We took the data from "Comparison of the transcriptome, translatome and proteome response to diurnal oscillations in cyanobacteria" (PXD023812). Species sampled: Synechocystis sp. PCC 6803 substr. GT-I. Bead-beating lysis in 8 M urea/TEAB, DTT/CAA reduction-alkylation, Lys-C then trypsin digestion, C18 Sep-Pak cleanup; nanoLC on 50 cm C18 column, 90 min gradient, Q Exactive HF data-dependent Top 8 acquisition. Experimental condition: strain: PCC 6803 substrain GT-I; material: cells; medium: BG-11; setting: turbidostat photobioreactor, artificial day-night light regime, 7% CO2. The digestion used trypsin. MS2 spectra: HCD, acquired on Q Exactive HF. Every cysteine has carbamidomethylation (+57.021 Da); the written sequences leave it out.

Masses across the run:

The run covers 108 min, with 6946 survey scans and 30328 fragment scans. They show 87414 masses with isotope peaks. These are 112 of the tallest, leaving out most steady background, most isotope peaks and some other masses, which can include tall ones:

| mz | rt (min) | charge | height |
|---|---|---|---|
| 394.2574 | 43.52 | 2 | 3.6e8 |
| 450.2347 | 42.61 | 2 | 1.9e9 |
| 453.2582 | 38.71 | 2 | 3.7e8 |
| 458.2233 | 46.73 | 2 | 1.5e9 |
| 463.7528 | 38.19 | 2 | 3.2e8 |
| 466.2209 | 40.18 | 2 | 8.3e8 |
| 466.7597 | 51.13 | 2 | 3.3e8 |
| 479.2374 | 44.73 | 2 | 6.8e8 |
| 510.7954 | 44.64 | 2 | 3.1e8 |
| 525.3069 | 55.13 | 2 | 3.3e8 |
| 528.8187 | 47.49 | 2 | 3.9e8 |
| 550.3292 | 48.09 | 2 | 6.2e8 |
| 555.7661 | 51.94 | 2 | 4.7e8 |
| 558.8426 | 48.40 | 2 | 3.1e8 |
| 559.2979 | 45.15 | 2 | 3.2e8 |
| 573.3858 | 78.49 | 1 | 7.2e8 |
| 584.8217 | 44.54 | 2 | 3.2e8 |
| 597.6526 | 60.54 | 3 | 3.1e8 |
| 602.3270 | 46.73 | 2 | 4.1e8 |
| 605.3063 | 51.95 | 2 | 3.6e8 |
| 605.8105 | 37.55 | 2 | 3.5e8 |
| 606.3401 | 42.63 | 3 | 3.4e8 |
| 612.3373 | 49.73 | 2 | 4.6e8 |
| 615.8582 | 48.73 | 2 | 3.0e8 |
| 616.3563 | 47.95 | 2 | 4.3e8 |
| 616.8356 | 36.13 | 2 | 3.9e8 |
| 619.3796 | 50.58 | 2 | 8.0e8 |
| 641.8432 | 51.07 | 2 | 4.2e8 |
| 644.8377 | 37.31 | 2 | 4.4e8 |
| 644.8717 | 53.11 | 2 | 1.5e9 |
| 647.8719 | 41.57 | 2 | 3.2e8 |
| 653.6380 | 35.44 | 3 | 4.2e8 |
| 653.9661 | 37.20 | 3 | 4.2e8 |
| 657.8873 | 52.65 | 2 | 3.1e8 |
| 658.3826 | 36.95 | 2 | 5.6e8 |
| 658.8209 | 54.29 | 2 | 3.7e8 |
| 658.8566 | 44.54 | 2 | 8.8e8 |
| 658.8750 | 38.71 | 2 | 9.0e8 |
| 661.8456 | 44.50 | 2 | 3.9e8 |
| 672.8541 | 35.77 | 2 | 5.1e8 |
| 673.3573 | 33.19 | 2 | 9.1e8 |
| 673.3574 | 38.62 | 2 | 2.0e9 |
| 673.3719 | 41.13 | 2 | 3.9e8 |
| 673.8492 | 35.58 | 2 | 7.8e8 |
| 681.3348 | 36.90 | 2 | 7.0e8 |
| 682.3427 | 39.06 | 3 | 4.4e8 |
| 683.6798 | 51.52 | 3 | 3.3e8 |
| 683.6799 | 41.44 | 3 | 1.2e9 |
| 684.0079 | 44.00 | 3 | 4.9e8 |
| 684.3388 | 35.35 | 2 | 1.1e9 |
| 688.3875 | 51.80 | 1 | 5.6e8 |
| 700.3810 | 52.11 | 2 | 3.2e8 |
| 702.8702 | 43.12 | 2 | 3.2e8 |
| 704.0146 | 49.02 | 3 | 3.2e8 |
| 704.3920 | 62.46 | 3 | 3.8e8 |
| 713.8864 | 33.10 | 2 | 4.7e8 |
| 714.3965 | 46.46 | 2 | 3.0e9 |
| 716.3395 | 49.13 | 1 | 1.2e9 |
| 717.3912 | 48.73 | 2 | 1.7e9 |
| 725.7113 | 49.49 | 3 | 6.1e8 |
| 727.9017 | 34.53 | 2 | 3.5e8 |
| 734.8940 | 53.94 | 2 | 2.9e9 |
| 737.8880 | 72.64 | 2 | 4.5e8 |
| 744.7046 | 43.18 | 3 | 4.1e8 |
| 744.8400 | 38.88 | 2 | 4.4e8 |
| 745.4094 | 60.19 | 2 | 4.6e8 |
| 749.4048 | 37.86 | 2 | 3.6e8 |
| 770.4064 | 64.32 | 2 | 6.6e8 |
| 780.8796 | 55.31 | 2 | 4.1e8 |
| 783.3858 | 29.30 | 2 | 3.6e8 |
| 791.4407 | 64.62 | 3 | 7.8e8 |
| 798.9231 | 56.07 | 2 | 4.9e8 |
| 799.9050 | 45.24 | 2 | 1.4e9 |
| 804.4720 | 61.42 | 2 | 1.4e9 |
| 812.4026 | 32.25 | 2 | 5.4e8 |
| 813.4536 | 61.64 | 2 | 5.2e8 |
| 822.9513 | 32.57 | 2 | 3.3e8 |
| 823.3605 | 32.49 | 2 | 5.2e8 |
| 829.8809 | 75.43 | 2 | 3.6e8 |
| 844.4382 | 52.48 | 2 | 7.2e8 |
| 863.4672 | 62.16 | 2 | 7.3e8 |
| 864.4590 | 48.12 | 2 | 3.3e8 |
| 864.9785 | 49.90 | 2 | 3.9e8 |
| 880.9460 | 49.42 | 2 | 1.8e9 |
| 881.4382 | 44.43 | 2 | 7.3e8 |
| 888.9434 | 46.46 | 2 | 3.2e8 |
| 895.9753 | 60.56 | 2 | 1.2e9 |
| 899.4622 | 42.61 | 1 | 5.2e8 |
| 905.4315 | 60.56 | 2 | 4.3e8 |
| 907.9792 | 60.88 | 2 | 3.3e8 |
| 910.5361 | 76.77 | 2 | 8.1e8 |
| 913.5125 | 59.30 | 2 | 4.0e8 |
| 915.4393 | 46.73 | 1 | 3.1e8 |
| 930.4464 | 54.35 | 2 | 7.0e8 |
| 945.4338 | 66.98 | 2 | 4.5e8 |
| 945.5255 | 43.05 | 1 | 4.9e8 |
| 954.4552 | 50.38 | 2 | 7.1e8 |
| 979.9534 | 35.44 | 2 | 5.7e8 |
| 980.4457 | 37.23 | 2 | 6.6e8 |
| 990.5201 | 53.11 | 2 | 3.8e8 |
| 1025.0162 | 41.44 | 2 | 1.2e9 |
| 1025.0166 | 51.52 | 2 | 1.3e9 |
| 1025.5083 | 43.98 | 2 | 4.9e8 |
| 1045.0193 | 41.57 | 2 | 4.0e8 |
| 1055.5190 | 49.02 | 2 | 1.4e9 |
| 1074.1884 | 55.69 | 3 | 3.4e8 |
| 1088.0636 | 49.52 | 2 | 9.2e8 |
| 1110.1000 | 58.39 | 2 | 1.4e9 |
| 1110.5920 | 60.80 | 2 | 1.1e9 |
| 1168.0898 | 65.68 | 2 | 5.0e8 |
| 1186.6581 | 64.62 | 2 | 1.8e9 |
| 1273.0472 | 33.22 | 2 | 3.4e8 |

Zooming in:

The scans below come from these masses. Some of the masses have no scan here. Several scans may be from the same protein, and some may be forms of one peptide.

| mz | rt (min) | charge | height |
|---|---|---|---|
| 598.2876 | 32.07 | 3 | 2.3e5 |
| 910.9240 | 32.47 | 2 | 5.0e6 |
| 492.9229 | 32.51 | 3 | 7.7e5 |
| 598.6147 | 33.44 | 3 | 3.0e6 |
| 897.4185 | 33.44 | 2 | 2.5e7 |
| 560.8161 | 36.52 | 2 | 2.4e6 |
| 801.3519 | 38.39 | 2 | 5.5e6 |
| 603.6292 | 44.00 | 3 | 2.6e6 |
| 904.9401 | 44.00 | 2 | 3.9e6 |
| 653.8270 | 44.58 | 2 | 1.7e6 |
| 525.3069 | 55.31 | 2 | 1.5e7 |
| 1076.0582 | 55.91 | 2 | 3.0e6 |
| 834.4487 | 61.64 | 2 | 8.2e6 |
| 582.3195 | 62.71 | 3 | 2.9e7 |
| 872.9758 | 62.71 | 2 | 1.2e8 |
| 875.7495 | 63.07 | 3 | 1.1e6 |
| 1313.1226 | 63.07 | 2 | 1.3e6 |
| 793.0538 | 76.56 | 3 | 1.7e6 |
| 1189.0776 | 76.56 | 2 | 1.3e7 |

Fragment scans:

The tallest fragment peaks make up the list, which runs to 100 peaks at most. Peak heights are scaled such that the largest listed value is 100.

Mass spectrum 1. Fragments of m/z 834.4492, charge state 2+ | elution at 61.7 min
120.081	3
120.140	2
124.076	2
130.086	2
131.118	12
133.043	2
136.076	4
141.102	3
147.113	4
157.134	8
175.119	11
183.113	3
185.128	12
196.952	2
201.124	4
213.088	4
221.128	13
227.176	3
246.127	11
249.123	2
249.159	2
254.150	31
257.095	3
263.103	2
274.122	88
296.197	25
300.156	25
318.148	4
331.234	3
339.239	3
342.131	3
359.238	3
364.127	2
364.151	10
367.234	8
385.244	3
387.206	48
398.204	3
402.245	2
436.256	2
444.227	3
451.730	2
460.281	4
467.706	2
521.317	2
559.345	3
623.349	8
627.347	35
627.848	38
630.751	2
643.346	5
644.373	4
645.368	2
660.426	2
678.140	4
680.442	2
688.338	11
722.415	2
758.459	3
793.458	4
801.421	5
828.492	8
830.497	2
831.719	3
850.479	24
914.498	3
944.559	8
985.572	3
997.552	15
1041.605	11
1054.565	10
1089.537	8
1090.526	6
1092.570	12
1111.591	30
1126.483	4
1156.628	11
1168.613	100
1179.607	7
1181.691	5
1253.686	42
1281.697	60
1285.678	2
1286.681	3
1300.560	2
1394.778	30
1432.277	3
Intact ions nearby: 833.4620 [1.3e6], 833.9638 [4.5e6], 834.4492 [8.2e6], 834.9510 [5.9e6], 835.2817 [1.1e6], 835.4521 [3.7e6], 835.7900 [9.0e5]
Matches: {"ICILGGGFGGLYTALR": 0.99}
Identified fragments:
1168.613,y12
274.122,b2
1281.697,y13
387.206,b3
1111.591,y11
1394.778,y14
850.479,y8
997.552,y9
185.128,internal AL
175.119,y1
246.127,a2
1054.565,y10
623.349,y5
157.134,internal AL-CO
136.076,Imm-Y
793.458,y7
120.081,Imm-F
359.238,y3
444.227,internal CILG
227.176,internal IL
133.043,Imm-C(cam)

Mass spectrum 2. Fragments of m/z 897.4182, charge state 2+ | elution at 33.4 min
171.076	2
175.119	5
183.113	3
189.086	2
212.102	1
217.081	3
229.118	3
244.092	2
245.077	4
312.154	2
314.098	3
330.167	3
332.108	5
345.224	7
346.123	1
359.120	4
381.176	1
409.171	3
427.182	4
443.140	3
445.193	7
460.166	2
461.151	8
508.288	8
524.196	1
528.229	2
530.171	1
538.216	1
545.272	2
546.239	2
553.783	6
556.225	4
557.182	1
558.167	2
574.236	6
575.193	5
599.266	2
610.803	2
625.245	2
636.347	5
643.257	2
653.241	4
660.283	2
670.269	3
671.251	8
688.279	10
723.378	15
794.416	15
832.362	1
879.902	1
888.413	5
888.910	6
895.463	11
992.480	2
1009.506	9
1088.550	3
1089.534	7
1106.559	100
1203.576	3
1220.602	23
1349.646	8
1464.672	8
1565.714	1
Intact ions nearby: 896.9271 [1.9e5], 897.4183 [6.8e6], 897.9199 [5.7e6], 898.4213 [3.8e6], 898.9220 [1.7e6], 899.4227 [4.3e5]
Matches: {"LN(+0.98)TDENPNTASQYGIR": 0.95}
Identified fragments:
1106.559,y10
1220.602,y11
723.378,y6
794.416,y7
895.463,y8
688.279,b6
1009.506,y9
1349.646,y12
508.288,y4
671.251,b6-NH3
461.151,internal N(+0.98)TDE
1464.672,y13
345.224,y3
1089.534,y10-NH3
445.193,b4
553.783,y10(2+)
888.910,prec-NH3(2+)
574.236,b5
332.108,internal N(+0.98)TD
175.119,y1
636.347,y5
888.413,prec-H2O(2+)
245.077,internal DE
556.225,b5-H2O
359.120,internal DEN
427.182,b4-H2O
1088.550,y10-H2O
1203.576,y11-NH3
217.081,internal N(+0.98)T
314.098,internal N(+0.98)TD-H2O
229.118,b2
670.269,b6-H2O
330.167,b3
545.272,y10-NH3(2+)
546.239,a5
460.166,internal TDEN
312.154,b3-H2O
189.086,internal N(+0.98)T-CO
992.480,y9-NH3
660.283,a6
610.803,y11(2+)
244.092,internal EN
346.123,internal TDE
832.362,y15-NH3(2+)
212.102,internal NP
1565.714,y14

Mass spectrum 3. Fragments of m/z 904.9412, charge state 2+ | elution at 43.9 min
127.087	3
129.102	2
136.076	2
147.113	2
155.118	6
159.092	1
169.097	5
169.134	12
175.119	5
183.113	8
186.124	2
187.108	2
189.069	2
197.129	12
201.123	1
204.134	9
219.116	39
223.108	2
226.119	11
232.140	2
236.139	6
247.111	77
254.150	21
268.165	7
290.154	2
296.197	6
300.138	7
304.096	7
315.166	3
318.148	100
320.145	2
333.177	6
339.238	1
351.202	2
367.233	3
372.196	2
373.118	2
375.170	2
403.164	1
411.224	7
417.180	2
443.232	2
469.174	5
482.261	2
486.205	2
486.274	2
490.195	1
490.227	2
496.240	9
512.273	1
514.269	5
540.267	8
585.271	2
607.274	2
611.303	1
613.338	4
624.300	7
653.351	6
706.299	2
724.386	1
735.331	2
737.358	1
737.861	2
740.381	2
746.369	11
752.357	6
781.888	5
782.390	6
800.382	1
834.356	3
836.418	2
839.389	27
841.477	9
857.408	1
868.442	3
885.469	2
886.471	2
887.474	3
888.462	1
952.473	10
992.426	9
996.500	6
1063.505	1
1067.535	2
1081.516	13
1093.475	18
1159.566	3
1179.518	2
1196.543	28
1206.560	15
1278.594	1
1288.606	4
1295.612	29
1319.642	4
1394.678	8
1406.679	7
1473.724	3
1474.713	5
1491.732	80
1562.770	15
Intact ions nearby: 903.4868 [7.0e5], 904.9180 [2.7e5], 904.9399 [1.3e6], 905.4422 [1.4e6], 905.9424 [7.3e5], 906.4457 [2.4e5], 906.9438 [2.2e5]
Matches: {"M(+15.99)VAPVVDEISQQYEGK": 0.99}
Identified fragments:
318.148,b3
1491.732,y13
247.111,b2
219.116,a2
1295.612,y11
1196.543,y10
839.389,y7
254.150,b3-CH4SO
1562.770,y14
1081.516,y9
169.134,internal PV-CO
197.129,internal PV
746.369,y13(2+)
952.473,y8
204.134,y2
496.240,y4
183.113,b2-CH4SO
540.267,internal PVVDE
1394.678,y12
411.224,internal PVVD
624.300,y5
300.138,b3-H2O
268.165,internal VAP
782.390,y14(2+) M+1
296.197,internal PVV
653.351,internal PVVDEI
752.357,y6
333.177,y3
169.097,internal AP
514.269,b5
1474.713,y13-NH3
781.888,y14(2+)
613.338,b6
315.166,y3-H2O
1473.724,y13-H2O
367.233,internal VAPV
735.331,y6-NH3
187.108,y2-NH3
351.202,b4-CH4SO
129.102,y1-H2O
607.274,y5-NH3
486.274,a5
1179.518,y10-NH3
136.076,Imm-Y
737.861,y13-NH3(2+)
147.113,y1
186.124,y2-H2O
290.154,a3
1063.505,y9-H2O
201.123,internal IS
737.358,y13-H2O(2+)
857.408,b8
1278.594,y11-NH3

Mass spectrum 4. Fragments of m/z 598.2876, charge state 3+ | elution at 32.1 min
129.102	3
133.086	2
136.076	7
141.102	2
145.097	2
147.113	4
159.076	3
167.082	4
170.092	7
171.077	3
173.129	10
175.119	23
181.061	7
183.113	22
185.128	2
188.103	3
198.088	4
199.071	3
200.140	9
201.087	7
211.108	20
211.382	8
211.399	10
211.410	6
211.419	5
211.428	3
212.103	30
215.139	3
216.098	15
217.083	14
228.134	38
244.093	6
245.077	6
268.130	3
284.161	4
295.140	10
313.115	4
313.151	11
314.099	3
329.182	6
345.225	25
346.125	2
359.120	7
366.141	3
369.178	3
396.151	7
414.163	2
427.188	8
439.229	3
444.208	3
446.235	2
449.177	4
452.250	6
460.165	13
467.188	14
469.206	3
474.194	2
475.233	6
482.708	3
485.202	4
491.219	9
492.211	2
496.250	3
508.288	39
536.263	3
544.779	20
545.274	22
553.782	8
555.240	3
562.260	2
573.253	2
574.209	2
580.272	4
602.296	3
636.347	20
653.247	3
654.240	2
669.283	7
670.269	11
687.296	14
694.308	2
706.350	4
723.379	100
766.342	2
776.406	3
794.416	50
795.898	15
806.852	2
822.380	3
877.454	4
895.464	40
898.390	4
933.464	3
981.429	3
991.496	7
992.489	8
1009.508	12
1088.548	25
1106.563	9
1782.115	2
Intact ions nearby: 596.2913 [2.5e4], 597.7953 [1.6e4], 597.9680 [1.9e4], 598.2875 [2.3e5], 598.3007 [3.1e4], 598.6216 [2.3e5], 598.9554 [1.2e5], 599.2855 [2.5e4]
Compared with scan 2, the neutral mass is about 0.98 Da lighter. The peaks in common include scan 2's y4, y5, y6, y7, y8, y9, y10 and y10(2+). Shifted by that mass: scan 2's b2 to 228.134, b3 to 329.182, b4 to 444.208, b5 to 573.253, b6 to 687.296.
Matches: {"LNTDENPNTASQYGIR": 0.99}
Identified fragments:
723.379,y6
794.416,y7
895.464,y8
508.288,y4
228.134,b2
212.103,internal NP
1088.548,y10-H2O
345.225,y3
175.119,y1
545.274,y10-NH3(2+)
636.347,y5
544.779,y10-H2O(2+)
211.108,b2-NH3
216.098,internal NT
687.296,b6
217.083,internal TD
460.165,internal NTDE
1009.508,y9
313.151,internal PNT
670.269,b6-NH3
295.140,internal PNT-H2O
200.140,a2
1106.563,y10
553.782,y10(2+)
427.188,b4-NH3
992.489,y9-NH3
669.283,b6-H2O
136.076,Imm-Y
991.496,y9-H2O
359.120,internal DEN
244.093,internal EN
329.182,b3
245.077,internal DE
877.454,y8-H2O
198.088,internal NT-H2O
706.350,y6-NH3
898.390,b8
439.229,y8-H2O(2+)
602.296,y11-NH3(2+)
776.406,y7-H2O
444.208,b4
981.429,b9-H2O
199.071,internal TD-H2O
555.240,b5-H2O
188.103,internal NT-CO
496.250,y9-H2O(2+)
159.076,internal AS
346.125,internal TDE
766.342,b7-H2O
573.253,b5

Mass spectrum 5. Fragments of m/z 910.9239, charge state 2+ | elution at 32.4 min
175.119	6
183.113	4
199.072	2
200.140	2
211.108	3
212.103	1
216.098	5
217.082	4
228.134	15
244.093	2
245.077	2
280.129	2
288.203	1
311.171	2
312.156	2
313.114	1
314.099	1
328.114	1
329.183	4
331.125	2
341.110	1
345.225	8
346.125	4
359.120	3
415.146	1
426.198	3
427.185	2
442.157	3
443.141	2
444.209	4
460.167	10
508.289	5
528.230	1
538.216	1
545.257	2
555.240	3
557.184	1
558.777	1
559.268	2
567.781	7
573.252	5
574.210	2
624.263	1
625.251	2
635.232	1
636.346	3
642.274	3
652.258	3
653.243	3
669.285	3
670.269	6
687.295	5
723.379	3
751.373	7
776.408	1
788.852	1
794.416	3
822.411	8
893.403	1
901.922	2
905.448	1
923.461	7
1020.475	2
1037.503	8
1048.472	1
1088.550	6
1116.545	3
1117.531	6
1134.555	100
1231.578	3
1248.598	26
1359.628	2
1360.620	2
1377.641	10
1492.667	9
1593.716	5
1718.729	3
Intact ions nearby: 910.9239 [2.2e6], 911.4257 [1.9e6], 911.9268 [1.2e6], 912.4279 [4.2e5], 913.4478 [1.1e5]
Against scan 4, this peptide measures about 27.99 Da heavier. Shared peaks include scan 4's b3, b4, b5, b6, y1, y3, y4 and y5. Shifted by that mass: that scan's y6 to 751.373, y7 to 822.411, y8 to 923.461, y9 to 1037.503, y10 to 1134.555.
Matches: {"LNTDENPNTAS(+27.99)QYGIR": 0.60, "LNTDENPNT(+27.99)ASQYGIR": 0.25}
Identified fragments (first sequence):
1134.555,y10
1248.598,y11
228.134,b2
460.167,internal NTDE
1377.641,y12
1492.667,y13
822.411,y7
1037.503,y9
345.225,y3
923.461,y8
751.373,y6
567.781,y10(2+)
175.119,y1
1117.531,y10-NH3
670.269,b6-NH3
1593.716,y14
216.098,internal NT
573.252,b5
687.295,b6
508.289,y4
444.209,b4
217.082,internal TD
329.183,b3
346.125,internal TDE
669.285,b6-H2O
211.108,b2-NH3
555.240,b5-H2O
636.346,y5
1116.545,y10-H2O
426.198,b4-H2O
1231.578,y11-NH3
359.120,internal DEN
1360.620,y12-NH3
245.077,internal DE
331.125,internal NTD
200.140,a2
901.922,prec-H2O(2+)
244.093,internal EN
312.156,b3-NH3
1359.628,y12-H2O
559.268,y10-NH3(2+)
311.171,b3-H2O
199.072,internal TD-H2O
427.185,b4-NH3
1020.475,y9-NH3
545.257,a5
905.448,y8-H2O
288.203,y2
788.852,y14-NH3(2+)
328.114,internal TDE-H2O
212.103,internal NP
313.114,internal NTD-H2O
558.777,y10-H2O(2+)
341.110,internal DEN-H2O

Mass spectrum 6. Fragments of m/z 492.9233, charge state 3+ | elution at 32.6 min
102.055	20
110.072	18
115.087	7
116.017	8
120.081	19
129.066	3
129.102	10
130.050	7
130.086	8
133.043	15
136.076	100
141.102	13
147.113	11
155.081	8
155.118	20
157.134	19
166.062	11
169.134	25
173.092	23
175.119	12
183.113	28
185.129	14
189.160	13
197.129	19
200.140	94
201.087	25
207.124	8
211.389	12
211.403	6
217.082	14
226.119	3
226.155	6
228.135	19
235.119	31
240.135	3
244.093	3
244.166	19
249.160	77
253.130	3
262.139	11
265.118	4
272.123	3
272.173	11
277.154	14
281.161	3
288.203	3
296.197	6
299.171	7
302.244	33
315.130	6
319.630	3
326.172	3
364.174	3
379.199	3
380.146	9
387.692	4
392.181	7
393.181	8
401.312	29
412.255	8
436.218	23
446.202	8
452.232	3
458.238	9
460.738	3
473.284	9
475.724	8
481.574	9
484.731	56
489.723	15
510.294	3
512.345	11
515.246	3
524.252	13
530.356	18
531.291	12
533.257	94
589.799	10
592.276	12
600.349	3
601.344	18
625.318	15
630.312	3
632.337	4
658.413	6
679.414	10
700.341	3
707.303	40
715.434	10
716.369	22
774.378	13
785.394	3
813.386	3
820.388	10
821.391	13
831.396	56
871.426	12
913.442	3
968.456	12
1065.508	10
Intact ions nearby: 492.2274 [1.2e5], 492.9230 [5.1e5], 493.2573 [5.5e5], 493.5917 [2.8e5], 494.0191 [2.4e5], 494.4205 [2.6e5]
Matches: {"NLALPHN(+0.98)DQGQLR": 0.99}
Identified fragments:
200.140,a2
533.257,y9(2+)
484.731,y8(2+)
831.396,y7
716.369,y6
228.135,b2
110.072,Imm-H
601.344,y5
625.318,y11(2+)
524.252,y9-H2O(2+)
968.456,y8
175.119,y1
1065.508,y9
589.799,y10(2+)
473.284,y4
475.724,y8-H2O(2+)
412.255,b4
299.171,b3
288.203,y2
813.386,y7-H2O
281.161,b3-H2O

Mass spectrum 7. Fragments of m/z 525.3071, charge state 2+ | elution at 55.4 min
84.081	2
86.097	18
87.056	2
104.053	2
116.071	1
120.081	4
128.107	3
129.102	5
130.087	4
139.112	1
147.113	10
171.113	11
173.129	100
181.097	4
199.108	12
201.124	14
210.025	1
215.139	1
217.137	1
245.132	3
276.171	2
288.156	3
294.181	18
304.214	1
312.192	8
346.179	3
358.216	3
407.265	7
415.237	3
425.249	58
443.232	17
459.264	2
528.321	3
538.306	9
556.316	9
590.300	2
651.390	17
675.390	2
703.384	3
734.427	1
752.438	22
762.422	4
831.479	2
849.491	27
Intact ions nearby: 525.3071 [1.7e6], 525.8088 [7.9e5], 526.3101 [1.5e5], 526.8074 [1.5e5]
Matches: {"SIPTLMIFK": 0.99}
Identified fragments:
173.129,a2
425.249,y7(2+)
849.491,y7
752.438,y6
86.097,Imm-L/I
294.181,y2
443.232,internal PTLM
651.390,y5
201.124,b2
199.108,internal PT
171.113,internal PT-CO
147.113,y1
538.306,y4
556.316,internal PTLMI
312.192,internal IPT
407.265,y3
129.102,y1-H2O
120.081,Imm-F
181.097,internal PT-H2O
130.087,y1-NH3
703.384,internal PTLMIF
245.132,internal LM
346.179,internal TLM
358.216,internal LMI
84.081,Imm-K-NH3
104.053,Imm-M
459.264,internal TLMI
276.171,y2-H2O
831.479,y7-H2O
734.427,y6-H2O
217.137,internal LM-CO
215.139,internal TL

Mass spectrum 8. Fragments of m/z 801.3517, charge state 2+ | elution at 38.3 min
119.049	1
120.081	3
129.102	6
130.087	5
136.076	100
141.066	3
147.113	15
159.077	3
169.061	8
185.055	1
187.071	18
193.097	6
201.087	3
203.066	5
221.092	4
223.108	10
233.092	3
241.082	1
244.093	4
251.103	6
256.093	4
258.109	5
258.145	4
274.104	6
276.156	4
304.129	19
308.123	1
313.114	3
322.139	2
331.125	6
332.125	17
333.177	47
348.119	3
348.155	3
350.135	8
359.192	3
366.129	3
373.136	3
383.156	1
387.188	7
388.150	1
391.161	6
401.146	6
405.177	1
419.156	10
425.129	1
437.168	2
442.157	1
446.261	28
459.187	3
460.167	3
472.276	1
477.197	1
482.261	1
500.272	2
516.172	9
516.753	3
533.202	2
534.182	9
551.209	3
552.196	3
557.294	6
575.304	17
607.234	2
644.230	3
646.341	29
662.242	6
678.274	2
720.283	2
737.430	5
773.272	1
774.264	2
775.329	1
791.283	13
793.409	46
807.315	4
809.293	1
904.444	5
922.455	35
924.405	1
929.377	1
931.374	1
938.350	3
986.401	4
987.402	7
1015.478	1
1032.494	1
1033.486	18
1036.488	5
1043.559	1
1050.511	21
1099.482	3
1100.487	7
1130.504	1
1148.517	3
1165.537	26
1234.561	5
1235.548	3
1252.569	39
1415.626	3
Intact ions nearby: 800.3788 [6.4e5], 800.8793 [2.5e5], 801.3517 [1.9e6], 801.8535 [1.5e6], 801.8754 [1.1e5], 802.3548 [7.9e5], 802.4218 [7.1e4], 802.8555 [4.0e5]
Matches: {"EGYSDQEFAEIGEK": 0.99}
Identified fragments:
136.076,Imm-Y
333.177,y3
793.409,y7
1252.569,y11
922.455,y8
646.341,y6
446.261,y4
1165.537,y10
1050.511,y9
1033.486,y9-NH3
187.071,b2
332.125,b3-H2O
575.304,y5
147.113,y1
791.283,b7-H2O
223.108,internal YS-CO
419.156,b4-H2O
534.182,b5-H2O
350.135,b3
169.061,b2-H2O
662.242,b6-H2O
129.102,y1-H2O
331.125,internal SDQ
251.103,internal YS
557.294,y5-H2O
193.097,internal GY-CO
258.109,internal QE
904.444,y8-H2O
130.087,y1-NH3
1234.561,y11-H2O
203.066,internal SD
276.156,y2
258.145,y2-H2O
244.093,internal DQ
221.092,internal GY
1235.548,y11-NH3
313.114,internal SDQ-H2O
348.155,internal EFA
460.167,internal SDQE
1148.517,y10-NH3
552.196,b5
120.081,Imm-F
516.753,y9-H2O(2+)
348.119,internal YSD-H2O
938.350,b8-H2O
1415.626,y12
373.136,internal DQE
201.087,internal AE
233.092,internal YS-H2O
159.077,a2
366.129,internal YSD
322.139,a3
437.168,b4
809.293,b7
185.055,internal SD-H2O
405.177,internal QEF
1032.494,y9-H2O
477.197,internal EFAE
308.123,internal GYS

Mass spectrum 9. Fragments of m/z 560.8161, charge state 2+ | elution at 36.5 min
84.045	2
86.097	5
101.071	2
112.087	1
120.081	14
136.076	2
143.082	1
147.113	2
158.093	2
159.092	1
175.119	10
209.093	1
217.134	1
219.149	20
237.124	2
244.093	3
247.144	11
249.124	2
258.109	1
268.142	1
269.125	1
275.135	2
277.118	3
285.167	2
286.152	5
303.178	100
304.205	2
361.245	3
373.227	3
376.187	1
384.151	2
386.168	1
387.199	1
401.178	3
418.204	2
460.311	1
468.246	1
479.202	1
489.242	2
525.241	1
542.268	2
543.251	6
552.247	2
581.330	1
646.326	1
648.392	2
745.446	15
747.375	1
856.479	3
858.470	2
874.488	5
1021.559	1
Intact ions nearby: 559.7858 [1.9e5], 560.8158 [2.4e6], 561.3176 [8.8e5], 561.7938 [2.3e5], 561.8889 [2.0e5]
Matches: {"VFEPSTVTIK": 0.99}
Identified fragments:
219.149,a2
745.446,y7
120.081,Imm-F
247.144,b2
874.488,y8
86.097,Imm-L/I
373.227,y7(2+)
361.245,y3
856.479,y8-H2O
147.113,y1
648.392,y6
84.045,Imm-E-H2O
376.187,b3
460.311,y4
1021.559,y9

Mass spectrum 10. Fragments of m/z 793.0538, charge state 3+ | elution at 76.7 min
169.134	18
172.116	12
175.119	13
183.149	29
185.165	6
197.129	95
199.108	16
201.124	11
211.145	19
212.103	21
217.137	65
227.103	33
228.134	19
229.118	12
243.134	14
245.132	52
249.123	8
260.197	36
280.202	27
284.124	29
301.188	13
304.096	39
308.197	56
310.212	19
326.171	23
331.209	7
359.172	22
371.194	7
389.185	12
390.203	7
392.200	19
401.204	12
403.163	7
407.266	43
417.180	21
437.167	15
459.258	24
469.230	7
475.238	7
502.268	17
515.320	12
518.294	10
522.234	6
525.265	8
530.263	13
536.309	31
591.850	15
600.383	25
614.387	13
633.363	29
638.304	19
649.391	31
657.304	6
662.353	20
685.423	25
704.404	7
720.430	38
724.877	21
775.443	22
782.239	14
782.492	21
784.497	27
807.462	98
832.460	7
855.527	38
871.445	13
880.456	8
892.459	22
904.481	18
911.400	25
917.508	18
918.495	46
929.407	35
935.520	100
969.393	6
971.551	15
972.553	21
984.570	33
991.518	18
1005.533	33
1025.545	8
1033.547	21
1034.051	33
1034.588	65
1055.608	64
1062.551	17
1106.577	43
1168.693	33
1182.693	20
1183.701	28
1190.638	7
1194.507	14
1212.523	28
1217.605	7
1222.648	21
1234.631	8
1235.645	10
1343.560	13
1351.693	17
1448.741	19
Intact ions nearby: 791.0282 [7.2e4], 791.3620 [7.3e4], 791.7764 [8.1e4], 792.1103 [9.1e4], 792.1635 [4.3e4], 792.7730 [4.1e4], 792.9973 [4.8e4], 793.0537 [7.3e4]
Matches: {"MLFTYGDTPEGMVQSALEFIK": 0.99}
Identified fragments:
935.520,y8
807.462,y7
217.137,a2
1034.588,y9
245.132,b2
918.495,y8-NH3
407.266,y3
720.430,y6
260.197,y2
929.407,b8
649.391,y5
536.309,y4
284.124,internal PEG
1212.523,b11
911.400,b8-H2O
459.258,y8-H2O(2+)
359.172,internal MVQ
1222.648,y11
724.877,y13(2+)
417.180,internal EGMV
392.200,b3
638.304,b5-H2O
1448.741,y13
917.508,y8-H2O
1351.693,y12
437.167,internal TYGD
1194.507,b11-H2O
1343.560,b12
401.204,internal SALE
518.294,y4-H2O
390.203,internal LEF
475.238,b4-H2O

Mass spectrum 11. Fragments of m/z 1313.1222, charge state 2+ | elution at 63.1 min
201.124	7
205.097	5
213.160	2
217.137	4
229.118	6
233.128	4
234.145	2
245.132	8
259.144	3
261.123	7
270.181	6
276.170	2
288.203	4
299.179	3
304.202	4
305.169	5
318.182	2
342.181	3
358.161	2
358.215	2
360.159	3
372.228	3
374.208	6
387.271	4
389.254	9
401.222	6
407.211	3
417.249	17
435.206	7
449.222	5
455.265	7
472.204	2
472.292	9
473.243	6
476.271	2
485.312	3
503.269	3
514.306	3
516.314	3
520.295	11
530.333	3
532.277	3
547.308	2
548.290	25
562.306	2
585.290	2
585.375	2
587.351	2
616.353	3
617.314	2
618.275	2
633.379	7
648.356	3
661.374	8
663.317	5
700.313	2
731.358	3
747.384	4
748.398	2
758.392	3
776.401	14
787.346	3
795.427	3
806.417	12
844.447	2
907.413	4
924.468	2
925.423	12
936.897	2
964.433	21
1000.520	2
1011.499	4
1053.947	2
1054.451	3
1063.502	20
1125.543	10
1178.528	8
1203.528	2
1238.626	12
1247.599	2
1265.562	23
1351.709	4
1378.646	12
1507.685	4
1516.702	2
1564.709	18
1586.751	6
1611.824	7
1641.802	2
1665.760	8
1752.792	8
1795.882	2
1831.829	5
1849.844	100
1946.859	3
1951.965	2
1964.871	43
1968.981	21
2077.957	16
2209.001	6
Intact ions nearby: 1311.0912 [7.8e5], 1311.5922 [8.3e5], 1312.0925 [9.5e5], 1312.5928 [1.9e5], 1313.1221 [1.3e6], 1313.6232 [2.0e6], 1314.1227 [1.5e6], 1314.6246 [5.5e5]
Matches: {"FGVLMIDPSTGEISDVGCCAEVLR": 0.99}
Identified fragments:
1849.844,y17
1964.871,y18
548.290,b5
1265.562,y11
964.433,y8
1063.502,y9
1564.709,y14
417.249,b4
2077.957,y19
776.401,b7
925.423,y17(2+)
1378.646,y12
520.295,a5
389.254,a4
661.374,b6
245.132,internal LM
1665.760,y15
1178.528,y10
1752.792,y16
633.379,a6
201.124,internal IS
2209.001,y20
401.222,internal GVLM
270.181,internal GVL
473.243,internal LMID
229.118,internal ID
1831.829,y17-H2O
205.097,b2
907.413,y7
387.271,y3
217.137,internal LM-CO
288.203,y2
1507.685,y13
747.384,y6
1946.859,y18-H2O
360.159,internal MID
516.314,y4
758.392,b7-H2O
472.204,internal PSTGE
585.290,internal PSTGEI
1247.599,b12
587.351,y5
276.170,a3
213.160,internal VL
358.215,internal LMI

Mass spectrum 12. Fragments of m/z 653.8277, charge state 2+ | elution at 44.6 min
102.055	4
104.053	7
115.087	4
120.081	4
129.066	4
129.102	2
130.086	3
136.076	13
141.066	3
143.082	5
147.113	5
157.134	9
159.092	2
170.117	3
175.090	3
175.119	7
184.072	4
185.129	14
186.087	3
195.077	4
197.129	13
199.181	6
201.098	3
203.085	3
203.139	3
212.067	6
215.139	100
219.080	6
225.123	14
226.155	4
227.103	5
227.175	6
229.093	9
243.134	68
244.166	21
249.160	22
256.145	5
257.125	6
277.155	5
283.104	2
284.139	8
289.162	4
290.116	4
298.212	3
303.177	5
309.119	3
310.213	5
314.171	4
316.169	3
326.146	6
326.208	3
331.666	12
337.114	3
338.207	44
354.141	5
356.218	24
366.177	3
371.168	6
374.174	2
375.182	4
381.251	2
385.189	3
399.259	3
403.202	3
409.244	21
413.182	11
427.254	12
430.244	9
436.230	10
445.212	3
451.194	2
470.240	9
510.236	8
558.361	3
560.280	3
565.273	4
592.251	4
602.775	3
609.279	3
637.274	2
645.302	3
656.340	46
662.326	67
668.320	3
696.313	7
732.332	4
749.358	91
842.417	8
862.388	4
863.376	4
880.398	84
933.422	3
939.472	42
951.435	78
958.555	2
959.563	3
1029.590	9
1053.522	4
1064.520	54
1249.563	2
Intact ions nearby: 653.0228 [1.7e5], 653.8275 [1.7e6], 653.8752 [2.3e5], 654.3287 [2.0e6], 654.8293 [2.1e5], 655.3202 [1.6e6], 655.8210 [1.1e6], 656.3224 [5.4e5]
Matches: {"EILAMSPEFNR": 0.99}
Identified fragments:
215.139,a2
749.358,y6
880.398,y7
951.435,y8
243.134,b2
662.326,y5
1064.520,y9
338.207,b3-H2O
356.218,b3
409.244,b4-H2O
225.123,b2-H2O
185.129,internal LA
427.254,b4
331.666,y5(2+)
436.230,y3
157.134,internal LA-CO
175.119,y1
104.053,Imm-M
199.181,internal IL-CO
227.175,internal IL
219.080,internal MS
227.103,internal PE
120.081,Imm-F
375.182,y6(2+)
862.388,y7-H2O
732.332,y6-NH3
102.055,a1
289.162,y2
565.273,y4
863.376,y7-NH3
290.116,internal AMS
175.090,internal AM-CO
933.422,y8-H2O
298.212,internal ILA
399.259,a4
316.169,internal LAM
403.202,internal LAMS
366.177,y6-H2O(2+)
203.085,internal AM
374.174,internal PEF

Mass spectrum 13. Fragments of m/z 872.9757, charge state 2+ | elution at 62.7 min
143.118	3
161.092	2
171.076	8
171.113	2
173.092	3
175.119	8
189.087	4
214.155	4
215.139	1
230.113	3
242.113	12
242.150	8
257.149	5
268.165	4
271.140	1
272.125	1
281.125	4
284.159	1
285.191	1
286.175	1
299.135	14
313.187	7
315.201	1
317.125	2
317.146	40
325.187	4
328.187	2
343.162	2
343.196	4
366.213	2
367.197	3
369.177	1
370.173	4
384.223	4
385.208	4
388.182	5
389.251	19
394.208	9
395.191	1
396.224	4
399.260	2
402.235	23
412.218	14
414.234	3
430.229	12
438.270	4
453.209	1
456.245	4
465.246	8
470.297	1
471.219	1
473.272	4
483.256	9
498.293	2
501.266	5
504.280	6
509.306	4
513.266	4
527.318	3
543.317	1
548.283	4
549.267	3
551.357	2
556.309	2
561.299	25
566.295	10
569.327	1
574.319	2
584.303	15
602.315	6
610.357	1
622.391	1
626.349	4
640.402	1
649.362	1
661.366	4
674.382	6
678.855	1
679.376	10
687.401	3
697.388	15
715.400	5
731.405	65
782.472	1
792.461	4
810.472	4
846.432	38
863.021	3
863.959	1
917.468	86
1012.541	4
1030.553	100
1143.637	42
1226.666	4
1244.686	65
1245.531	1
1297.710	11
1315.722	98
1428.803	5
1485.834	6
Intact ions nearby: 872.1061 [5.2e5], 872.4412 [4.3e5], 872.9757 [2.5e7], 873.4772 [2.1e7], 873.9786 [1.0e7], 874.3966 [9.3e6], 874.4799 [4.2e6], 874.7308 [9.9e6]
Matches: {"STAGIATLLADGIGDTIR": 0.99}
Identified fragments:
1030.553,y10
1315.722,y13
917.468,y9
1244.686,y12
731.405,y7
1143.637,y11
317.146,b4
846.432,y8
561.299,y5
402.235,a5
389.251,y3
697.388,b8-H2O
584.303,b7-H2O
299.135,b4-H2O
412.218,b5-H2O
430.229,b5
242.113,b3-H2O
1297.710,y13-H2O
483.256,b6-H2O
175.119,y1
242.150,internal AGI
171.076,b2-H2O
313.187,internal AGIA
602.315,b7
504.280,y4
674.382,y6
1485.834,y15
715.400,b8
1428.803,y14
501.266,b6
189.087,b2
268.165,internal IAT-H2O
1226.666,y12-H2O
810.472,b9-H2O
343.196,internal TAGI
473.272,a6
1012.541,y10-H2O
143.118,internal GI-CO
687.401,a8
173.092,internal TA
230.113,internal TAG
343.162,internal DGIG
574.319,a7
171.113,internal GI
161.092,a2
399.260,internal IATL
286.175,internal IAT
215.139,internal TL
649.362,y13-H2O(2+)

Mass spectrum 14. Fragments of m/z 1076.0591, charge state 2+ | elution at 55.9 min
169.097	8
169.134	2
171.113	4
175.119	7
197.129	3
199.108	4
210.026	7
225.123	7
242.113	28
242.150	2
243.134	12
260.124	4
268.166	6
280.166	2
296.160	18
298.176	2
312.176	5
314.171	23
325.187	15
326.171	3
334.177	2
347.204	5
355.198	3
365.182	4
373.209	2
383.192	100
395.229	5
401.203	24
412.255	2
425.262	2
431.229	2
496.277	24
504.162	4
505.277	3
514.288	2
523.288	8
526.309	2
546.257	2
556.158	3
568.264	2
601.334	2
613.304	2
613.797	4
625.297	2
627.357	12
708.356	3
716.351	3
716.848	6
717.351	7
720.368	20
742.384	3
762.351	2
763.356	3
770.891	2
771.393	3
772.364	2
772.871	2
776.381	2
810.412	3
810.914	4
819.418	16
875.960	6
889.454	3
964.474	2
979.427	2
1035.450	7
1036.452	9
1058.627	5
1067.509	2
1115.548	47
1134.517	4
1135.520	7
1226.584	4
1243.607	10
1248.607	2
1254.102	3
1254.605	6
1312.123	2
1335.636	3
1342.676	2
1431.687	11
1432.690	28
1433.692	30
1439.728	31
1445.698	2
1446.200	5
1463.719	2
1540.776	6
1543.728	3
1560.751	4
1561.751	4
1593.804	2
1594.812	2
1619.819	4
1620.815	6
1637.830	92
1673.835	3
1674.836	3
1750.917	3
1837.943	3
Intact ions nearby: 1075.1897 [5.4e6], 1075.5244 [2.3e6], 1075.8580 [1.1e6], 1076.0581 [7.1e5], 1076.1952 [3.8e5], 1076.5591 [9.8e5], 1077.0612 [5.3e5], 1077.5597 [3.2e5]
Matches: {"(+42.01)-VTASLPTPVQPEFDTTIHR": 0.99}
Identified fragments:
383.192,b4-H2O
1637.830,y14
1115.548,y9
1439.728,y12
242.113,internal TAS-H2O
496.277,b5-H2O
401.203,b4
314.171,b3
720.368,y12(2+)
296.160,b3-H2O
819.418,y14(2+)
325.187,internal PVQ
627.357,y5
243.134,b2
1243.607,y10
523.288,internal PTPVQ
175.119,y1
225.123,b2-H2O
1540.776,y13
875.960,y15(2+)
1620.815,y14-NH3
395.229,internal PTPV
312.176,y2
1226.584,y10-NH3
1619.819,y14-H2O
199.108,internal PT
613.797,y10-NH3(2+)
810.914,y14-H2O(2+) M+1
260.124,internal TAS
171.113,internal PT-CO
889.454,y7
1750.917,y15
197.129,internal PV
810.412,y14-H2O(2+)
742.384,y6
1837.943,y16
771.393,y13(2+) M+1
169.134,internal PV-CO
373.209,a4
613.304,y10-H2O(2+)
514.288,b5
1342.676,y11
298.176,internal SLP
770.891,y13(2+)
526.309,y4
425.262,y3
280.166,internal SLP-H2O

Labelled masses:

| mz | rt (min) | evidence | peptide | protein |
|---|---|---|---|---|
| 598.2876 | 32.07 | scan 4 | LNTDENPNTASQYGIR | trxA |
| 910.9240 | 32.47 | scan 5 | LNTDENPNTAS(+27.99)QYGIR (site uncertain) | trxA |
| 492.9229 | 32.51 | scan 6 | NLALPHN(+0.98)DQGQLR | ndbB |
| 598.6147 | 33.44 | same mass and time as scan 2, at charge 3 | LN(+0.98)TDENPNTASQYGIR | trxA |
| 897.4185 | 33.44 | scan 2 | LN(+0.98)TDENPNTASQYGIR | trxA |
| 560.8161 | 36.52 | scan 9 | VFEPSTVTIK | petE |
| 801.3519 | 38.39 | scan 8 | EGYSDQEFAEIGEK | ispG |
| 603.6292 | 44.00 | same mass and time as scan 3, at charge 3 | M(+15.99)VAPVVDEISQQYEGK | trxA |
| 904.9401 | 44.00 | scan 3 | M(+15.99)VAPVVDEISQQYEGK | trxA |
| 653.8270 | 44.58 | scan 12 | EILAMSPEFNR | ndbB |
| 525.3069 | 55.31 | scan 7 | SIPTLMIFK | trxA |
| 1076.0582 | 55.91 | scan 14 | (+42.01)-VTASLPTPVQPEFDTTIHR | ispG |
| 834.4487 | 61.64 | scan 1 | ICILGGGFGGLYTALR | ndbB |
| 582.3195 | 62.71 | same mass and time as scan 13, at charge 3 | STAGIATLLADGIGDTIR | ispG |
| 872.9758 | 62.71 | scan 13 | STAGIATLLADGIGDTIR | ispG |
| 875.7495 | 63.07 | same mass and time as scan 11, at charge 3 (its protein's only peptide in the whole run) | FGVLMIDPSTGEISDVGCCAEVLR | ATP-dependent proteinase BsgA (Q55701) (rests on one peptide) |
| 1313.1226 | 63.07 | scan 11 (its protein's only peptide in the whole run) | FGVLMIDPSTGEISDVGCCAEVLR | ATP-dependent proteinase BsgA (Q55701) (rests on one peptide) |
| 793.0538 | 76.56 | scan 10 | MLFTYGDTPEGMVQSALEFIK | ispG |
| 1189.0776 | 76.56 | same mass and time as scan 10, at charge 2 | MLFTYGDTPEGMVQSALEFIK | ispG |

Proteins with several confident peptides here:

- Scans 1, 6 and 12: 3 peptides of Demethylphylloquinone reductase NdbB (ndbB, P73735). These scans cover residues 8-23, 195-205 and 263-275 of its 404 residues.
- Scans 2, 3, 4, 5 and 7: 3 peptides of Thioredoxin (trxA, P52231). These scans cover residues 37-52 and 58-82 of its 107 residues.
- Scans 8, 10, 13 and 14: 4 peptides of 4-hydroxy-3-methylbut-2-en-1-yl diphosphate synthase (ferredoxin) (ispG, P73672). These scans cover residues 2-20, 138-151, 183-203 and 262-279 of its 403 residues.